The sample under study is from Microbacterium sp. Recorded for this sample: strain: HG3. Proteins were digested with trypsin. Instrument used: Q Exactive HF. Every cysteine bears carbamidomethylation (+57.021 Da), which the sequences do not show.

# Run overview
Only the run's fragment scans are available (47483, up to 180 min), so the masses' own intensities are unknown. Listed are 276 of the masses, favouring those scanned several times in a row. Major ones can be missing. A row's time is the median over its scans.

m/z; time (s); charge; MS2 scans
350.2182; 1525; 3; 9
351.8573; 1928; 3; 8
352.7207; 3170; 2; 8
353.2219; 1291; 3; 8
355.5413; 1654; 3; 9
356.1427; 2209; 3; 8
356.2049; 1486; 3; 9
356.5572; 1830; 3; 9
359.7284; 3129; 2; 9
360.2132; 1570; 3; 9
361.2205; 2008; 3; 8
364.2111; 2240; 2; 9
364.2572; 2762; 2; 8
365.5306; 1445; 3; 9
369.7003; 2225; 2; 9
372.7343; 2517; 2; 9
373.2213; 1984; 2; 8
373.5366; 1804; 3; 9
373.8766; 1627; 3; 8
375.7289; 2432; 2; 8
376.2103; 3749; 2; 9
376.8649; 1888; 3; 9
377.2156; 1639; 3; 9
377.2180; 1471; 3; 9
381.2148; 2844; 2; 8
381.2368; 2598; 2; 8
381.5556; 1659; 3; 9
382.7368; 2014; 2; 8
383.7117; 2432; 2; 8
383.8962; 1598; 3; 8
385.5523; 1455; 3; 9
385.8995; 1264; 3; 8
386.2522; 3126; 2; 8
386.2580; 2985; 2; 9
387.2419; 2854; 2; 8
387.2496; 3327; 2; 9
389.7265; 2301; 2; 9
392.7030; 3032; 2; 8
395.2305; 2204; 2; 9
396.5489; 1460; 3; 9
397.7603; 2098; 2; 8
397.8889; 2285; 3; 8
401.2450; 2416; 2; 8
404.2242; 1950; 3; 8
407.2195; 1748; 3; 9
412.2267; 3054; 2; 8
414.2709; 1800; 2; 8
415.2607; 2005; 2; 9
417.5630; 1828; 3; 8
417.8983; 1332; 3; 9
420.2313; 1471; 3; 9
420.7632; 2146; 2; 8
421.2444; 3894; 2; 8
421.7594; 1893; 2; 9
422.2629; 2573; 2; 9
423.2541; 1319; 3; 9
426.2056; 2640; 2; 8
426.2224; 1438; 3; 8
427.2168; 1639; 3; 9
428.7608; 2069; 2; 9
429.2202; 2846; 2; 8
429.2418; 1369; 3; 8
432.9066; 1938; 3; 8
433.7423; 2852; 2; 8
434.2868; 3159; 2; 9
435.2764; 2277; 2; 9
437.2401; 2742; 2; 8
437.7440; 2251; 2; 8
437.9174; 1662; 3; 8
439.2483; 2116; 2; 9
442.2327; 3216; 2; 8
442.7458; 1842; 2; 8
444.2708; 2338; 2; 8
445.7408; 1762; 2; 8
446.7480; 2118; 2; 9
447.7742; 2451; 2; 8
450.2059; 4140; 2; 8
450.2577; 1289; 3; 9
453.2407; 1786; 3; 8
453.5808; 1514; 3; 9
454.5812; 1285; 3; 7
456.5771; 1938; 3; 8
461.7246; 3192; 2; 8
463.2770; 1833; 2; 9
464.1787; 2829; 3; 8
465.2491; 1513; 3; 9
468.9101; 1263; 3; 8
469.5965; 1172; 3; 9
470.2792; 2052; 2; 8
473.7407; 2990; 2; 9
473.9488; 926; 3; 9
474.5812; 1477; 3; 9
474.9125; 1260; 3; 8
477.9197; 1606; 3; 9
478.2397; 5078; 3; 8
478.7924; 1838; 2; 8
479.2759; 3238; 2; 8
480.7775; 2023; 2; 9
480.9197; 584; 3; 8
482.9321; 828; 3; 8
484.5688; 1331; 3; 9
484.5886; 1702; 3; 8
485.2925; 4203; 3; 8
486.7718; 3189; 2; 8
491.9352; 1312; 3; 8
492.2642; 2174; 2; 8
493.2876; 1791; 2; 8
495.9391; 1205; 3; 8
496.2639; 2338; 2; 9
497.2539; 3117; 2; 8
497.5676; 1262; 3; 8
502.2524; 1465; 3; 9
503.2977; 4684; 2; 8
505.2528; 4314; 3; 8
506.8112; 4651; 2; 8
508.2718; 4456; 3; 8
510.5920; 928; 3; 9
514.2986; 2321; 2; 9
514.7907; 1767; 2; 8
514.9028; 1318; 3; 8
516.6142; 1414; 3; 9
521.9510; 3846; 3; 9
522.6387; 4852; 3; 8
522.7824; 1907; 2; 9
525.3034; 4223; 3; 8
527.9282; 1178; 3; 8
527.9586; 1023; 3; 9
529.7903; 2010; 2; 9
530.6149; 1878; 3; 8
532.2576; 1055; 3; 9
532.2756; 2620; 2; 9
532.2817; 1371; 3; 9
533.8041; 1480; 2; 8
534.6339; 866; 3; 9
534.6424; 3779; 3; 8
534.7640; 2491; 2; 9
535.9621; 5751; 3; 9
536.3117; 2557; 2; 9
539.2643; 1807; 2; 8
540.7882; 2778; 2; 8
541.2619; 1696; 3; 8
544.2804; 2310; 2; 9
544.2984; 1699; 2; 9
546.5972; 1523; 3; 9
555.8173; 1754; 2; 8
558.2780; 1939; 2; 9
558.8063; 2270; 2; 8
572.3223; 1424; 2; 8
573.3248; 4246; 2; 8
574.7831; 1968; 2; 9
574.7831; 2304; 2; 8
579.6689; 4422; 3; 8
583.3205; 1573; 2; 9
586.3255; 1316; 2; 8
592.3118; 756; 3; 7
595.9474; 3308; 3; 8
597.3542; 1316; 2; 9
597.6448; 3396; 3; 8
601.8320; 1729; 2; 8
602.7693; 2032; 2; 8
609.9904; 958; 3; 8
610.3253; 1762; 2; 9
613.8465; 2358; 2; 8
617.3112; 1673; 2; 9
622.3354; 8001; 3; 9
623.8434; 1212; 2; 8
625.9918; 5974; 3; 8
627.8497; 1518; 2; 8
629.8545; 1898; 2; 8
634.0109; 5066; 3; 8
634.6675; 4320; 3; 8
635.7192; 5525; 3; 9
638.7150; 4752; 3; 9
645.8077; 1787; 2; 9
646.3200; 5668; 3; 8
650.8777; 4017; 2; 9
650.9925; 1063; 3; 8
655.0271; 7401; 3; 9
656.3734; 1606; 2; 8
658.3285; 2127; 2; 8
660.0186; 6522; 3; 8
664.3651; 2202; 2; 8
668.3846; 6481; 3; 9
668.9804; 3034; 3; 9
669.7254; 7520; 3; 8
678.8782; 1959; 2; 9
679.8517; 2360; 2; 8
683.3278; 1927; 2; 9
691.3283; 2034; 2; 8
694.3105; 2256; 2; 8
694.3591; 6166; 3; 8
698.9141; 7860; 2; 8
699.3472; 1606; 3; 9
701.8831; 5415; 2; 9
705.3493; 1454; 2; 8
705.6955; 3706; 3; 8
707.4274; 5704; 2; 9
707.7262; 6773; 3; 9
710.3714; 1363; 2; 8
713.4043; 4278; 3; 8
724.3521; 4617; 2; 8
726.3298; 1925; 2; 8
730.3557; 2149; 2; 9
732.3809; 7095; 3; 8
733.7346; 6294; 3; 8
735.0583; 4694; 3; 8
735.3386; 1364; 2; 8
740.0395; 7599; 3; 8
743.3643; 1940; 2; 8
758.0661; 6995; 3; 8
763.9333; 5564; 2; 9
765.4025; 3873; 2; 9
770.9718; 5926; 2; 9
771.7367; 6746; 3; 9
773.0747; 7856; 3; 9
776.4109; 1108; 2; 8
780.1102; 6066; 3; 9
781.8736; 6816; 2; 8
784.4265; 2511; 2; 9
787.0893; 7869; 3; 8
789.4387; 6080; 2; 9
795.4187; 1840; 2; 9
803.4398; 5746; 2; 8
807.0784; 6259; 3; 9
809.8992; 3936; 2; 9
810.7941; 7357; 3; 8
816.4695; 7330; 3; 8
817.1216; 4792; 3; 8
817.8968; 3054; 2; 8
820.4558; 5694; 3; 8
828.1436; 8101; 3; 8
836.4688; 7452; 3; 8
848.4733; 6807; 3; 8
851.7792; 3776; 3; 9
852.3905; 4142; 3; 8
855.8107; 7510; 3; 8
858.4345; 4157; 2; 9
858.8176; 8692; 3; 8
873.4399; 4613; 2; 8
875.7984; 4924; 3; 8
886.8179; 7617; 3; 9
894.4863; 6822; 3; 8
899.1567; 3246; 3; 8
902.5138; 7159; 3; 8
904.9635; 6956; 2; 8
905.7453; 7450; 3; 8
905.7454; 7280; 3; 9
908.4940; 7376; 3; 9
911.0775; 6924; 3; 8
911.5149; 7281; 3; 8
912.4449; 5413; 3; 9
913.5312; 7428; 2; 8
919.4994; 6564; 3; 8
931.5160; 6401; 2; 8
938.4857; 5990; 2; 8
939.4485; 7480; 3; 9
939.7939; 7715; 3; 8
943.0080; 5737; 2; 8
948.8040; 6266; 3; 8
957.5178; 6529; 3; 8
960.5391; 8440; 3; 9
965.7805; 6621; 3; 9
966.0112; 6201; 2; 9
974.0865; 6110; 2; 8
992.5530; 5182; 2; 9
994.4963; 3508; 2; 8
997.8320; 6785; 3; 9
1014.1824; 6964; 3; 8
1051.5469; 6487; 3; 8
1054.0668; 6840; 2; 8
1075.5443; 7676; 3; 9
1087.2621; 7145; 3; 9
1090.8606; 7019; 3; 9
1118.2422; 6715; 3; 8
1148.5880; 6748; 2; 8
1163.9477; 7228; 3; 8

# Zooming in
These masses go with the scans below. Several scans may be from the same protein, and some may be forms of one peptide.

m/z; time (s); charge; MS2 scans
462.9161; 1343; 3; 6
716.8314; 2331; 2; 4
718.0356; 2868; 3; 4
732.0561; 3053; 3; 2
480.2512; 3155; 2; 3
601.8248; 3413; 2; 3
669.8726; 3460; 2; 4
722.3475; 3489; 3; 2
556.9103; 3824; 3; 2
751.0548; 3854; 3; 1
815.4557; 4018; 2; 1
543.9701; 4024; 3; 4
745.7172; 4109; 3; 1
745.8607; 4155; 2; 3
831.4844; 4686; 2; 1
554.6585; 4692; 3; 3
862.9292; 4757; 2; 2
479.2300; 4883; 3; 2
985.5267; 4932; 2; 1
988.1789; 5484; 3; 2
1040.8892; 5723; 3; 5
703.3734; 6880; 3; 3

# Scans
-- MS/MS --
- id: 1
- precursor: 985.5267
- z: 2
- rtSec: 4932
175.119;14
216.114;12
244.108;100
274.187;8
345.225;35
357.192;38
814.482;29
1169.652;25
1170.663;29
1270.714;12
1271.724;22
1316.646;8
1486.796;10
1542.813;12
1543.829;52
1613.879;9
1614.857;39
Suggested sequence: GWIAGGGTTGQGLGLEAVAVR
Posterior probability: 90%
Matched peaks: 175.119 [y1+]; 216.114 [a2+]; 244.108 [b2+]; 274.187 [y2+]; 345.225 [y3+]; 357.192 [b3+]; 814.482 [y8+]; 1169.652 [y12+]; 1170.663 [y12+ isotope]; 1270.714 [y13+]; 1542.813 [y17+]; 1613.879 [y18+]

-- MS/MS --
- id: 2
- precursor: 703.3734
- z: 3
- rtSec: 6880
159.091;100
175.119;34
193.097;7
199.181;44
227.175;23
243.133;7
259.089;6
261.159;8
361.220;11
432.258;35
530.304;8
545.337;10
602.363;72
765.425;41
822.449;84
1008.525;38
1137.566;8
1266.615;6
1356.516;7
Suggested sequence: ILSAATTALEEWGYGLASVR
Posterior probability: 99%
Matched peaks: 159.091 [Imm-W]; 175.119 [y1+]; 199.181 [a2+]; 227.175 [b2+]; 243.133 [int(LE)]; 361.220 [y3+]; 432.258 [y4+]; 545.337 [y5+]; 602.363 [y6+]; 765.425 [y7+]; 822.449 [y8+]; 1008.525 [y9+]; 1137.566 [y10+]; 1266.615 [y11+]

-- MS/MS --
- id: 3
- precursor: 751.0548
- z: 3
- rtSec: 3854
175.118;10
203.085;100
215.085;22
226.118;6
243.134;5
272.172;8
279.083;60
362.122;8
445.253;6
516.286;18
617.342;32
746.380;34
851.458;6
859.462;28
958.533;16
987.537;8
Suggested sequence: MM[Oxidation]TAVGRPQFSAVLETAQAAR
Posterior probability: 45%
Also possible: M[Oxidation]MTAVGRPQFSAVLETAQAAR, probability 45%
Localization is not certain.
Source protein: GMP reductase (guaB1, A0AAJ5V6T2, Microbacterium maritypicum)
Matched peaks under the best match: 175.118 [y1+]; 215.085 [b2-CH4SO+]; 226.118 [int(PQ)]; 243.134 [int(LE)]; 279.083 [b2+]; 362.122 [b3-H2O+]; 445.253 [y4+]; 516.286 [y5+]; 617.342 [y6+]; 746.380 [y7+]; 851.458 [y16++]; 859.462 [y8+]; 958.533 [y9+]

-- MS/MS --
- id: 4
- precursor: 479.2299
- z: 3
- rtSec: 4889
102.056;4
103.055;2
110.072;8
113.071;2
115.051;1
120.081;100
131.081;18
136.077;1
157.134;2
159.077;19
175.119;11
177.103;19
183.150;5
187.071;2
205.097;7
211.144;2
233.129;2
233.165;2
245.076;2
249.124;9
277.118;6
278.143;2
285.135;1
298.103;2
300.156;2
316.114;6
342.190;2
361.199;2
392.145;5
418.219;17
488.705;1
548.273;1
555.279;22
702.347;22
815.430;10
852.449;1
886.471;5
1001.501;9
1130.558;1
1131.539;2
Suggested sequence: TGFEDALFHGWR
Posterior probability: 99%
Matched peaks: 102.056 [Imm-E]; 110.072 [Imm-H]; 120.081 [Imm-F]; 131.081 [a2+]; 159.077 [b2+]; 175.119 [y1+]; 177.103 [int(GF-CO)]; 187.071 [int(DA)]; 205.097 [int(GF)]; 245.076 [int(ED)]; 249.124 [int(FE-CO)]; 277.118 [int(FE)]; 278.143 [y4++]; 285.135 [int(FH)]; 298.103 [int(EDA-H2O)]; 300.156 [int(DAL)]; 316.114 [int(EDA)]; 361.199 [y2+]; 392.145 [int(FED)]; 418.219 [y3+]; 555.279 [y4+]; 702.347 [y5+]; 815.430 [y6+]; 886.471 [y7+]; 1001.501 [y8+]

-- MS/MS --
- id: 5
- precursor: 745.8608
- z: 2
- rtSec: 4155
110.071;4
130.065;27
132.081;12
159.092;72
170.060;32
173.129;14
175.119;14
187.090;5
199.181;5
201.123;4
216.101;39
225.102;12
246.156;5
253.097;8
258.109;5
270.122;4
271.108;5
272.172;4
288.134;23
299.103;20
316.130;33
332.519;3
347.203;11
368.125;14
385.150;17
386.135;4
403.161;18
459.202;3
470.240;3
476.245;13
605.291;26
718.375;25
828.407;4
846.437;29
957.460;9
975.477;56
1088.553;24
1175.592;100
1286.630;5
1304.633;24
Suggested sequence: WESIEQIEETAR
Posterior probability: 99%
Matched peaks: 159.092 [Imm-W]; 173.129 [int(SI-CO)]; 175.119 [y1+]; 201.123 [int(SI)]; 246.156 [y2+]; 258.109 [int(EQ)]; 288.134 [a2+]; 316.130 [b2+]; 347.203 [y3+]; 385.150 [b3-H2O+]; 403.161 [b3+]; 476.245 [y4+]; 605.291 [y5+]; 718.375 [y6+]; 846.437 [y7+]; 957.460 [y8-H2O+]; 975.477 [y8+]; 1088.553 [y9+]; 1175.592 [y10+]; 1286.630 [y11-H2O+]; 1304.633 [y11+]

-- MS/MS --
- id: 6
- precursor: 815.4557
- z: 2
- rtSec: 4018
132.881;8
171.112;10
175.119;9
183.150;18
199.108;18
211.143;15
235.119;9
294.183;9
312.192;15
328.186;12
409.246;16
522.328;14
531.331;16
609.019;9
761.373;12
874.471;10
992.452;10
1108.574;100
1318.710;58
Suggested sequence: TPLPIPHLDDTAAIR
Posterior probability: 99%
Matched peaks: 171.112 [a2+]; 175.119 [y1+]; 183.150 [int(PL-CO)]; 199.108 [b2+]; 211.143 [int(PL)]; 235.119 [int(PH)]; 294.183 [b3-H2O+]; 312.192 [b3+]; 409.246 [b4+]; 522.328 [b5+]; 531.331 [y5+]; 761.373 [y7+]; 874.471 [y8+]; 1108.574 [y10+]; 1318.710 [y12+]

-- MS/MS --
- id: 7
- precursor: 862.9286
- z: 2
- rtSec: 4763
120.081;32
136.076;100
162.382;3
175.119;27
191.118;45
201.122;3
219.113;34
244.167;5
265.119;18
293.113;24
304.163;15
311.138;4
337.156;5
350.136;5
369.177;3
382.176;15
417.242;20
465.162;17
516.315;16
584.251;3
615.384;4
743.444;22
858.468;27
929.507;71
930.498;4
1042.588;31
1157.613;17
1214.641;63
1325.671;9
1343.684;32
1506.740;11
Suggested sequence: AFYEGDIADQVVLER
Posterior probability: 99%
Matched peaks: 120.081 [Imm-F]; 136.076 [Imm-Y]; 175.119 [y1+]; 191.118 [a2+]; 219.113 [b2+]; 265.119 [int(YE-CO)]; 293.113 [int(YE)]; 304.163 [y2+]; 311.138 [int(FY)]; 350.136 [int(YEG)]; 382.176 [b3+]; 417.242 [y3+]; 465.162 [int(YEGD)]; 516.315 [y4+]; 615.384 [y5+]; 743.444 [y6+]; 858.468 [y7+]; 929.507 [y8+]; 1042.588 [y9+]; 1157.613 [y10+]; 1214.641 [y11+]; 1325.671 [y12-H2O+]; 1343.684 [y12+]; 1506.740 [y13+]

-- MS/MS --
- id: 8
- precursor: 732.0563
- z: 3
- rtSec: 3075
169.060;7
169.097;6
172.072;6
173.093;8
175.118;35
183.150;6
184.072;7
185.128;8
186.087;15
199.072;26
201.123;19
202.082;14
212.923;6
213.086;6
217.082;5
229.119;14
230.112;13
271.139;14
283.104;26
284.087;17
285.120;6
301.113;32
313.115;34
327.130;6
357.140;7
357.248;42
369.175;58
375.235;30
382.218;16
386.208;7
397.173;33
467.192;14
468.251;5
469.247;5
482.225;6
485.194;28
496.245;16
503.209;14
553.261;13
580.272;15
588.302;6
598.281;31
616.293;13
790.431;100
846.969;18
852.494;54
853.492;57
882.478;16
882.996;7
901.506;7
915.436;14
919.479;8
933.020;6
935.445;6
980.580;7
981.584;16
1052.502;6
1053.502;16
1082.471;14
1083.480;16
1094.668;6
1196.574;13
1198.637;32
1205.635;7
Suggested sequence: no confident match

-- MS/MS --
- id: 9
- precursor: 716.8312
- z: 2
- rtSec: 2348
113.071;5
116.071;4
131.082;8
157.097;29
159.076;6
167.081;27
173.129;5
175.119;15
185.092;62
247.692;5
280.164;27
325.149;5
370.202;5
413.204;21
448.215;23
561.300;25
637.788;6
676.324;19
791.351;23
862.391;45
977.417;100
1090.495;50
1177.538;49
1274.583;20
Suggested sequence: GTPSIDADDIGSER
Posterior probability: 99%
Source protein: GMP reductase (guaB1, A0AAJ5V6T2, Microbacterium maritypicum)
Matched peaks: 131.082 [a2+]; 157.097 [int(PS-CO)]; 159.076 [b2+]; 167.081 [int(PS-H2O)]; 175.119 [y1+]; 185.092 [int(PS)]; 325.149 [b4-H2O+]; 413.204 [int(PSID)]; 448.215 [y4+]; 561.300 [y5+]; 637.788 [y12++]; 676.324 [y6+]; 791.351 [y7+]; 862.391 [y8+]; 977.417 [y9+]; 1090.495 [y10+]; 1177.538 [y11+]; 1274.583 [y12+]

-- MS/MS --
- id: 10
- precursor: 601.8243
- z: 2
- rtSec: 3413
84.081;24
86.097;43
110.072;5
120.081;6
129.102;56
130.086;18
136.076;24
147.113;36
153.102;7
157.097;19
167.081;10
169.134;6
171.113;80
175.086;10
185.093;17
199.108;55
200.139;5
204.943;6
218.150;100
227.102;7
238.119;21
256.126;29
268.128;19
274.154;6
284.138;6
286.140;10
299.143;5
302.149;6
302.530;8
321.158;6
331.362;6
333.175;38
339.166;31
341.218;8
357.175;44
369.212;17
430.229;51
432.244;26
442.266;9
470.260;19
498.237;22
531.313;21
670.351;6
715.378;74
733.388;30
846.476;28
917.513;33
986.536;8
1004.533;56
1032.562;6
Suggested sequence: VADALRVSSER
Posterior probability: 80%
Matched peaks: 86.097 [Imm-L/I]; 153.102 [b2-H2O+]; 171.113 [b2+]; 268.128 [b3-H2O+]; 286.140 [b3+]; 339.166 [b4-H2O+]; 357.175 [b4+]; 442.266 [a5+]; 470.260 [b5+]; 715.378 [y6-H2O+]; 733.388 [y6+]; 846.476 [y7+]; 917.513 [y8+]

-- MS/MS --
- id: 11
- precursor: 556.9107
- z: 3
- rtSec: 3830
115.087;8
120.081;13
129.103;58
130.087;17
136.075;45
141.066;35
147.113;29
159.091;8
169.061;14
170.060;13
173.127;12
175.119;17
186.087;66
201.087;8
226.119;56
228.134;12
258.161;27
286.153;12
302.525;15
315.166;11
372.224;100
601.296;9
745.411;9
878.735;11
Suggested sequence: unassigned

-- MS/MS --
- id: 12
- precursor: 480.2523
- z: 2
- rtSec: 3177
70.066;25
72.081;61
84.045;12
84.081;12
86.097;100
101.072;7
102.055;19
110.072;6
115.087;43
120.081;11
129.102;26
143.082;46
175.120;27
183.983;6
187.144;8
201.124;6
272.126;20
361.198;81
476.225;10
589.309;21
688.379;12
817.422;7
Suggested sequence: AAEVLDWR
Posterior probability: 99%
Source protein: UDP-glucose 4-epimerase (galE, A0AAD3X5L1, Microbacterium maritypicum)
Matched peaks: 72.081 [Imm-V]; 84.045 [Imm-E-H2O]; 86.097 [Imm-L/I]; 102.055 [Imm-E]; 115.087 [a2+]; 143.082 [b2+]; 175.120 [y1+]; 272.126 [b3+]; 361.198 [y2+]; 476.225 [y3+]; 589.309 [y4+]; 688.379 [y5+]; 817.422 [y6+]

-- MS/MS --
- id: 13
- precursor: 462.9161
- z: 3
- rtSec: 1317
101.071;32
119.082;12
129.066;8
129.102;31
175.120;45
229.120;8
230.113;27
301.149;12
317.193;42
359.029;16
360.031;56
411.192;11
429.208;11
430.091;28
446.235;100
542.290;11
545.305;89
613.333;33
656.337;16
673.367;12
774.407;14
Suggested sequence: DGKQLATQVEAAR
Posterior probability: 99%
Matched peaks: 101.071 [Imm-Q]; 175.120 [y1+]; 229.120 [int(VE)]; 230.113 [int(TQ)]; 301.149 [b3+]; 317.193 [y3+]; 411.192 [b4-H2O+]; 429.208 [b4+]; 446.235 [y4+]; 542.290 [b5+]; 545.305 [y5+]; 613.333 [b6+]; 656.337 [y6-NH3+]; 673.367 [y6+]; 774.407 [y7+]

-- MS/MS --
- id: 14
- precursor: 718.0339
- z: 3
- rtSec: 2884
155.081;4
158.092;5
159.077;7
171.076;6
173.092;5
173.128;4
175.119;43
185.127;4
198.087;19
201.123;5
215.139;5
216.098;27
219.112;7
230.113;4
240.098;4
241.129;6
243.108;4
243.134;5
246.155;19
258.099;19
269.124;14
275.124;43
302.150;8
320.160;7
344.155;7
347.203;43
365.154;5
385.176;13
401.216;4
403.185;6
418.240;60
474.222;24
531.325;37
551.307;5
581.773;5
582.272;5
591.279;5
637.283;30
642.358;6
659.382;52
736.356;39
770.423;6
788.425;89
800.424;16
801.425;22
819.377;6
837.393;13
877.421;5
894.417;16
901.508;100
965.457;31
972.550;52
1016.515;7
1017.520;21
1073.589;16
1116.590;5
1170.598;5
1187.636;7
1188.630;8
Suggested sequence: HHQAYVTGANTALEQLATAR
Posterior probability: 99%
Source protein: Superoxide dismutase (MLI01_15220, A0A4Y4B8U6, Microbacterium maritypicum)
Matched peaks: 155.081 [int(TA-H2O)]; 158.092 [y1-NH3+]; 159.077 [int(TG)]; 173.092 [int(TA)]; 173.128 [int(VT-CO)]; 175.119 [y1+]; 185.127 [int(AL)]; 198.087 [int(NT-H2O)]; 201.123 [int(VT)]; 215.139 [int(LE-CO)]; 216.098 [int(NT)]; 230.113 [int(TGA)]; 243.108 [int(GAN)]; 243.134 [int(LE)]; 246.155 [y2+]; 275.124 [b2+]; 344.155 [int(TGAN)]; 347.203 [y3+]; 385.176 [b3-H2O+]; 401.216 [y4-NH3+]; 403.185 [b3+]; 418.240 [y4+]; 474.222 [b4+]; 531.325 [y5+]; 581.773 [b11-H2O++]; 582.272 [b11-H2O++ isotope]; 637.283 [b5+]; 642.358 [y6-NH3+]; 659.382 [y6+]; 736.356 [b6+]; 788.425 [y7+]; 837.393 [b7+]; 894.417 [b8+]; 901.508 [y8+]; 965.457 [b9+]; 972.550 [y9+]; 1073.589 [y10+]; 1187.636 [y11+]; 1188.630 [y11+ isotope]

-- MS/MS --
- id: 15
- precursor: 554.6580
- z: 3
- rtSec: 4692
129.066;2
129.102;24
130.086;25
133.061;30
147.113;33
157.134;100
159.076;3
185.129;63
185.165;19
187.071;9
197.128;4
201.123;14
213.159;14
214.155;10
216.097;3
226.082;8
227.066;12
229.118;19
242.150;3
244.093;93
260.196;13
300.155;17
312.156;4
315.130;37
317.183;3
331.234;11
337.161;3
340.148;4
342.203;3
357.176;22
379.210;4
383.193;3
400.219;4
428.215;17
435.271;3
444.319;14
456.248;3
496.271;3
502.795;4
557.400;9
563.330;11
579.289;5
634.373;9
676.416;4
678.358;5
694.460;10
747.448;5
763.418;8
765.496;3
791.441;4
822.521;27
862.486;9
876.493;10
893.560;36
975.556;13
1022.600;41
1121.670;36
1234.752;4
Suggested sequence: LADQIVEAGAHIIAIK
Posterior probability: 99%
Matched peaks: 129.066 [int(AG)]; 129.102 [y1-H2O+]; 130.086 [y1-NH3+]; 147.113 [y1+]; 157.134 [a2+]; 159.076 [int(AD-CO)]; 185.129 [b2+]; 185.165 [int(IV-CO)]; 187.071 [int(AD)]; 201.123 [int(VE-CO)]; 213.159 [int(IV)]; 214.155 [int(QI-CO)]; 216.097 [int(DQ-CO)]; 229.118 [int(VE)]; 242.150 [int(QI)]; 244.093 [int(DQ)]; 260.196 [y2+]; 300.155 [b3+]; 315.130 [int(ADQ)]; 331.234 [y3+]; 337.161 [int(AGAH)]; 342.203 [int(IVE)]; 357.176 [int(DQI)]; 379.210 [int(GAHI)]; 400.219 [a4+]; 428.215 [b4+]; 435.271 [int(AHII)]; 444.319 [y4+]; 456.248 [int(DQIV)]; 502.795 [y10-H2O++]; 557.400 [y5+]; 694.460 [y6+]; 765.496 [y7+]; 822.521 [y8+]; 893.560 [y9+]; 1022.600 [y10+]; 1121.670 [y11+]; 1234.752 [y12+]

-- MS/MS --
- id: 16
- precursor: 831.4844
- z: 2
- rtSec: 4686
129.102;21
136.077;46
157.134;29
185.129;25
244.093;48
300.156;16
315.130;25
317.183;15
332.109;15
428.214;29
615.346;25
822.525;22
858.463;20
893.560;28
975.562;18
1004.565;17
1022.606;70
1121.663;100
The same neutral mass as scan 15, in a different charge state and at about the same time. The peaks in common include scan 15's b2+, b3+, b4+, y8+, y9+, y10+ and y11+.
Suggested sequence: LADQIVEAGAHIIAIK
Posterior probability: 90%
Matched peaks: 129.102 [y1-H2O+]; 157.134 [a2+]; 185.129 [b2+]; 244.093 [int(DQ)]; 300.156 [b3+]; 315.130 [int(ADQ)]; 428.214 [b4+]; 822.525 [y8+]; 893.560 [y9+]; 1022.606 [y10+]; 1121.663 [y11+]

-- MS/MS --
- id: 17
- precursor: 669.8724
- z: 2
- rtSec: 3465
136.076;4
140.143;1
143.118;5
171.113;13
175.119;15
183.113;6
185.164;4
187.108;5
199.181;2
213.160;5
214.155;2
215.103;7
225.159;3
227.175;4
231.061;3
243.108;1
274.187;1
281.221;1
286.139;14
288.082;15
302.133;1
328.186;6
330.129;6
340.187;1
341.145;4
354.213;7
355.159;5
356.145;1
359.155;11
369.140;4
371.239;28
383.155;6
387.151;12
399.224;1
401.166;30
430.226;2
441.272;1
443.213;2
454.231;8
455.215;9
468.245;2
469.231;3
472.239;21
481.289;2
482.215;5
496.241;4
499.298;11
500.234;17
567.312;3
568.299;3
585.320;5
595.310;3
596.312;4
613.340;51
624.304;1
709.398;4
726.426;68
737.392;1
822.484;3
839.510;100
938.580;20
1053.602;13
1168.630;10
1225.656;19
Suggested sequence: LGDDVLLNQPVR
Posterior probability: 99%
Source protein: Putative putrescine oxidase (MTE01_23850, A0A4Y3QQT2, Microbacterium testaceum)
Matched peaks: 143.118 [a2+]; 171.113 [b2+]; 175.119 [y1+]; 185.164 [int(VL-CO)]; 187.108 [int(DV-CO)]; 199.181 [int(LL-CO)]; 213.160 [int(VL)]; 215.103 [int(DV)]; 227.175 [int(LL)]; 231.061 [int(DD)]; 243.108 [int(NQ)]; 274.187 [y2+]; 286.139 [b3+]; 288.082 [int(GDD)]; 328.186 [int(DVL)]; 330.129 [int(DDV)]; 354.213 [y3-NH3+]; 371.239 [y3+]; 383.155 [b4-H2O+]; 387.151 [int(GDDV)]; 401.166 [b4+]; 441.272 [int(DVLL)]; 443.213 [int(DDVL)]; 472.239 [a5+]; 481.289 [y4-H2O+]; 499.298 [y4+]; 500.234 [b5+]; 595.310 [b6-H2O+]; 596.312 [y5-NH3+]; 613.340 [y5+]; 709.398 [y6-NH3+]; 726.426 [y6+]; 822.484 [y7-NH3+]; 839.510 [y7+]; 938.580 [y8+]; 1053.602 [y9+]; 1168.630 [y10+]; 1225.656 [y11+]

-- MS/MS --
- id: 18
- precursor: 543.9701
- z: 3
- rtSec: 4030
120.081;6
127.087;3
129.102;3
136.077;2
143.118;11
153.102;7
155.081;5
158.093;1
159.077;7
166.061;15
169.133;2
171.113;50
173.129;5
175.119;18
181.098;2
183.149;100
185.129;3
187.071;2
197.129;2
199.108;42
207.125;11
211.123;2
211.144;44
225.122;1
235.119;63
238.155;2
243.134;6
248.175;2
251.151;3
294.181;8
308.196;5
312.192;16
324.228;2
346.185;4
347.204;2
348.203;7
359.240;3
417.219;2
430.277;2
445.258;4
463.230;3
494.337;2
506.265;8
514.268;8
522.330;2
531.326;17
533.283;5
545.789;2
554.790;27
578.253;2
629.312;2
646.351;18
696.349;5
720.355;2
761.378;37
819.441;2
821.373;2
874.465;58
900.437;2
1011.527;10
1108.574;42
Same neutral mass as scan 6, in a different charge state and at about the same time. Shared peaks include scan 6's b2+, b3+, b5+, y1+, y5+, y7+, y8+ and y10+.
Suggested sequence: TPLPIPHLDDTAAIR
Posterior probability: 99%
Matched peaks: 158.093 [y1-NH3+]; 171.113 [a2+]; 175.119 [y1+]; 181.098 [b2-H2O+]; 183.149 [int(PL-CO)]; 185.129 [int(AI)]; 199.108 [b2+]; 207.125 [int(PH-CO)]; 211.144 [int(PL)]; 235.119 [int(PH)]; 251.151 [int(HL)]; 294.181 [b3-H2O+]; 308.196 [int(PLP)]; 312.192 [b3+]; 324.228 [int(LPI)]; 348.203 [int(IPH)]; 359.240 [y3+]; 430.277 [y4+]; 445.258 [int(PIPH)]; 463.230 [int(PHLD)]; 494.337 [a5+]; 506.265 [y9++]; 522.330 [b5+]; 531.326 [y5+]; 545.789 [y10-H2O++]; 554.790 [y10++]; 578.253 [int(PHLDD)]; 646.351 [y6+]; 761.378 [y7+]; 874.465 [y8+]; 1011.527 [y9+]; 1108.574 [y10+]
Probable second peptide in the scan: DAGFYWATR (2+, m/z 543.75): 187.071 [b2+]; 347.204 [y3+]; 533.283 [y4+]; 696.349 [y5+]; 900.437 [y7+]

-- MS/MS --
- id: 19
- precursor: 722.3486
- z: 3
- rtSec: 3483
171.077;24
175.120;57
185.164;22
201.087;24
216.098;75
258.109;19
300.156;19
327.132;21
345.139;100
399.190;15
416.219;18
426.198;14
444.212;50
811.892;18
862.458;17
Suggested sequence: SGAEVVAADFSPGM[Oxidation]LAEGERR
Posterior probability: 90%
Source protein: Demethylmenaquinone methyltransferase (menG, A0AAD3X311, Microbacterium maritypicum)
Matched peaks: 175.120 [y1+]; 201.087 [int(AE)]; 216.098 [b3+]; 258.109 [int(GAE)]; 300.156 [int(AEV)]; 327.132 [b4-H2O+]; 345.139 [b4+]; 416.219 [a5+]; 426.198 [b5-H2O+]; 444.212 [b5+]; 811.892 [y15++]

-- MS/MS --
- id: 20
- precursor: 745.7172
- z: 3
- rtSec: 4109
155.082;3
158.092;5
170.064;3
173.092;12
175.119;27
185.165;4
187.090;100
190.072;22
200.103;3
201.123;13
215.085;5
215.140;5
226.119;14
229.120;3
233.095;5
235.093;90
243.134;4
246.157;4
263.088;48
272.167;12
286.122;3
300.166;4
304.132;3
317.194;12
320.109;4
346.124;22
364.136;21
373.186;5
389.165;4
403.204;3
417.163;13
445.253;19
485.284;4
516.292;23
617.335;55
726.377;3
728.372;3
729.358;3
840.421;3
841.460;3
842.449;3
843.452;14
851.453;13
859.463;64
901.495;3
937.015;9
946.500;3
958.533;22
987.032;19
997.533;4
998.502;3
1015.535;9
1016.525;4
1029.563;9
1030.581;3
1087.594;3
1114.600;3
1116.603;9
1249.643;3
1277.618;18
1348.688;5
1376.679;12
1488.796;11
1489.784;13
Suggested sequence: MMTAVGRPQFSAVLETAQAAR
Posterior probability: 99%
Source protein: GMP reductase (guaB1, A0AAJ5V6T2, Microbacterium maritypicum)
Matched peaks: 155.082 [int(TA-H2O)]; 158.092 [y1-NH3+]; 173.092 [int(TA)]; 175.119 [y1+]; 200.103 [int(AQ)]; 215.085 [int(MT-H2O)]; 215.140 [int(LE-CO)]; 226.119 [int(PQ)]; 233.095 [int(MT)]; 235.093 [a2+]; 243.134 [int(LE)]; 246.157 [y2+]; 263.088 [b2+]; 286.122 [int(MTA-H2O)]; 300.166 [y3-NH3+]; 304.132 [int(MTA)]; 317.194 [y3+]; 346.124 [b3-H2O+]; 364.136 [b3+]; 373.186 [int(PQF)]; 403.204 [int(MTAV)]; 417.163 [b4-H2O+]; 445.253 [y4+]; 516.292 [y5+]; 617.335 [y6+]; 728.372 [y7-H2O+]; 729.358 [b7-H2O+]; 841.460 [y8-H2O+]; 851.453 [y16++]; 859.463 [y8+]; 958.533 [y9+]; 987.032 [y19++]; 1029.563 [y10+]; 1116.603 [y11+]; 1277.618 [b12+]; 1348.688 [a13+]; 1376.679 [b13+]; 1488.796 [y14+]; 1489.784 [b14+]

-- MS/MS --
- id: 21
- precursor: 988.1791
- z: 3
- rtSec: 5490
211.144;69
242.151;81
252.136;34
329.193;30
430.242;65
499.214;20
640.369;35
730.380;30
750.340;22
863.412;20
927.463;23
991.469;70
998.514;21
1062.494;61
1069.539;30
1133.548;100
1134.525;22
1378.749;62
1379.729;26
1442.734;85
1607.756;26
Suggested sequence: LQVDLAPQDGTPATLPLVAANM[Oxidation]NSVTGPR
Posterior probability: 90%
Source protein: GMP reductase (guaB1, A0AAJ5V6T2, Microbacterium maritypicum)
Matched peaks: 211.144 [int(LP)]; 242.151 [b2+]; 329.193 [y3+]; 430.242 [y4+]; 499.214 [int(PQDGT)]; 640.369 [b6+]; 730.380 [y7+]; 927.463 [y9-CH4SO+]; 991.469 [y9+]; 1062.494 [y10+]; 1069.539 [y11-CH4SO+]; 1133.548 [y11+]; 1378.749 [y14-CH4SO+]; 1442.734 [y14+]

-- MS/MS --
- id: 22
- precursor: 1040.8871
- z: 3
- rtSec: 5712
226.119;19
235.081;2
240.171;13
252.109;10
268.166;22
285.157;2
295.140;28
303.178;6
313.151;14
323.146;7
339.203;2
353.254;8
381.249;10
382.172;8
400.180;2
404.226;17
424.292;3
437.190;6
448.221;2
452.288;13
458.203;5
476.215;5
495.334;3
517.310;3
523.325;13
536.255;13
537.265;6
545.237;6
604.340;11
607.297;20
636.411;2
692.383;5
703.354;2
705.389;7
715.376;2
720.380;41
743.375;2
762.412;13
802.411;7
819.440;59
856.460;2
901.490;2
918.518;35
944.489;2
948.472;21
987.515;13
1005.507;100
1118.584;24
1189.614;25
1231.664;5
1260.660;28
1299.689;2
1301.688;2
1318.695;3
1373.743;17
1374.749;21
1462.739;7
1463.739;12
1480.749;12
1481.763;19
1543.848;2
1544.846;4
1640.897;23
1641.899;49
Suggested sequence: NHANVAIVVSPQSYPGIIAAIGEGGTSLTQR
Posterior probability: 99%
Matched peaks: 226.119 [int(PQ)]; 235.081 [b2-NH3+]; 252.109 [b2+]; 268.166 [int(PGI)]; 285.157 [int(ANV)]; 295.140 [b6-H2O++]; 303.178 [y2+]; 313.151 [int(SPQ)]; 323.146 [b3+]; 381.249 [int(PGII)]; 400.180 [int(SPQS)]; 404.226 [y3+]; 437.190 [b4+]; 452.288 [int(PGIIA)]; 476.215 [int(PQSY)]; 517.310 [y4+]; 523.325 [int(PGIIAA)]; 536.255 [b5+]; 604.340 [y5+]; 607.297 [b6+]; 692.383 [a7+]; 703.354 [b7-NH3+]; 705.389 [y6+]; 720.380 [b7+]; 762.412 [y7+]; 802.411 [b8-NH3+]; 819.440 [b8+]; 901.490 [b9-NH3+]; 918.518 [b9+]; 948.472 [y9+]; 1005.507 [y10+]; 1118.584 [y11+]; 1189.614 [y12+]; 1260.660 [y13+]; 1299.689 [b13-H2O+]; 1373.743 [y14+]; 1374.749 [y14+ isotope]; 1462.739 [b14-H2O+]; 1463.739 [b14-NH3+]; 1480.749 [b14+]; 1481.763 [b14+ isotope]; 1543.848 [y16+]; 1640.897 [y17+]

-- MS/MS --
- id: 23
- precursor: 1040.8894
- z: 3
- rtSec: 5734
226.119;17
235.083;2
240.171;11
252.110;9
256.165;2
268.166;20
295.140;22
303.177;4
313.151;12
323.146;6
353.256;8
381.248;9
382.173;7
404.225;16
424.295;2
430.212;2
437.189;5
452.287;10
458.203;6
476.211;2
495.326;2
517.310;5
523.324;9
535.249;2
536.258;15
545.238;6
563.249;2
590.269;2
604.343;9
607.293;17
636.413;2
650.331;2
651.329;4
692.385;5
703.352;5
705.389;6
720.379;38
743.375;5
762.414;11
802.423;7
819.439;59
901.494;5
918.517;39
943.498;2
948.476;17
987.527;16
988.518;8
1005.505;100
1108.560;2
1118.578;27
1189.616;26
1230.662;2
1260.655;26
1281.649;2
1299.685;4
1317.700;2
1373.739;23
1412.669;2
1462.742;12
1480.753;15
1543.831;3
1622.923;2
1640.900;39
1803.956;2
The same precursor as scan 22 and at about the same time. The peaks in common include that scan's y9+, y10+, y11+, y12+, y13+, y14+, y16+ and y17+.
Suggested sequence: NHANVAIVVSPQSYPGIIAAIGEGGTSLTQR
Posterior probability: 99%
Matched peaks: 226.119 [int(PQ)]; 235.083 [b2-NH3+]; 252.110 [b2+]; 256.165 [int(IAA)]; 268.166 [int(PGI)]; 295.140 [int(SPQ-H2O)]; 303.177 [y2+]; 313.151 [int(SPQ)]; 323.146 [b3+]; 381.248 [int(PGII)]; 404.225 [y3+]; 437.189 [b4+]; 452.287 [int(PGIIA)]; 476.211 [int(PQSY)]; 517.310 [y4+]; 523.324 [int(PGIIAA)]; 536.258 [b5+]; 590.269 [b6-NH3+]; 604.343 [y5+]; 607.293 [b6+]; 692.385 [a7+]; 703.352 [b7-NH3+]; 705.389 [y6+]; 720.379 [b7+]; 762.414 [y7+]; 802.423 [b8-NH3+]; 901.494 [b9-NH3+]; 918.517 [b9+]; 948.476 [y9+]; 988.518 [b10-NH3+]; 1005.505 [y10+]; 1118.578 [y11+]; 1189.616 [y12+]; 1230.662 [b12+]; 1260.655 [y13+]; 1299.685 [b13-H2O+]; 1317.700 [b13+]; 1373.739 [y14+]; 1462.742 [b14-H2O+]; 1480.753 [b14+]; 1543.831 [y16+]; 1640.900 [y17+]; 1803.956 [y18+]

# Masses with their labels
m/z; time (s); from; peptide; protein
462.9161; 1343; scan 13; DGKQLATQVEAAR; -
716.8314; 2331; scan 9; GTPSIDADDIGSER; guaB1
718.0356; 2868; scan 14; HHQAYVTGANTALEQLATAR; Superoxide dismutase (A0A4Y4B8U6)
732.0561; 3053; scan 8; not assigned; -
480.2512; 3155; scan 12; AAEVLDWR; galE
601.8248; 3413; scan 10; VADALRVSSER (uncertain); -
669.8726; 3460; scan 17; LGDDVLLNQPVR; Putative putrescine oxidase (A0A4Y3QQT2)
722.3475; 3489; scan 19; SGAEVVAADFSPGM[Oxidation]LAEGERR; menG
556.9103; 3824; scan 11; not assigned; -
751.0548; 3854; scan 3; MM[Oxidation]TAVGRPQFSAVLETAQAAR (site uncertain); guaB1
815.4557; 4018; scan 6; TPLPIPHLDDTAAIR; -
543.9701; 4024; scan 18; TPLPIPHLDDTAAIR; -
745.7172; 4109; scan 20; MMTAVGRPQFSAVLETAQAAR; guaB1
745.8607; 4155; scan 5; WESIEQIEETAR; -
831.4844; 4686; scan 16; LADQIVEAGAHIIAIK; -
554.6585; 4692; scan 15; LADQIVEAGAHIIAIK; -
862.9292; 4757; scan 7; AFYEGDIADQVVLER; -
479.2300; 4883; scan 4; TGFEDALFHGWR; -
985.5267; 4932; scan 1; GWIAGGGTTGQGLGLEAVAVR; -
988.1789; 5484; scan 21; LQVDLAPQDGTPATLPLVAANM[Oxidation]NSVTGPR; guaB1
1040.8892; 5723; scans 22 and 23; NHANVAIVVSPQSYPGIIAAIGEGGTSLTQR; -
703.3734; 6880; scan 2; ILSAATTALEEWGYGLASVR; -

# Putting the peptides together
- Scans 3, 9, 20 and 21: 3 peptides of GMP reductase (guaB1, A0AAJ5V6T2, Microbacterium maritypicum). These scans cover residues 30-58, 161-174 and 312-332 of its 484 residues.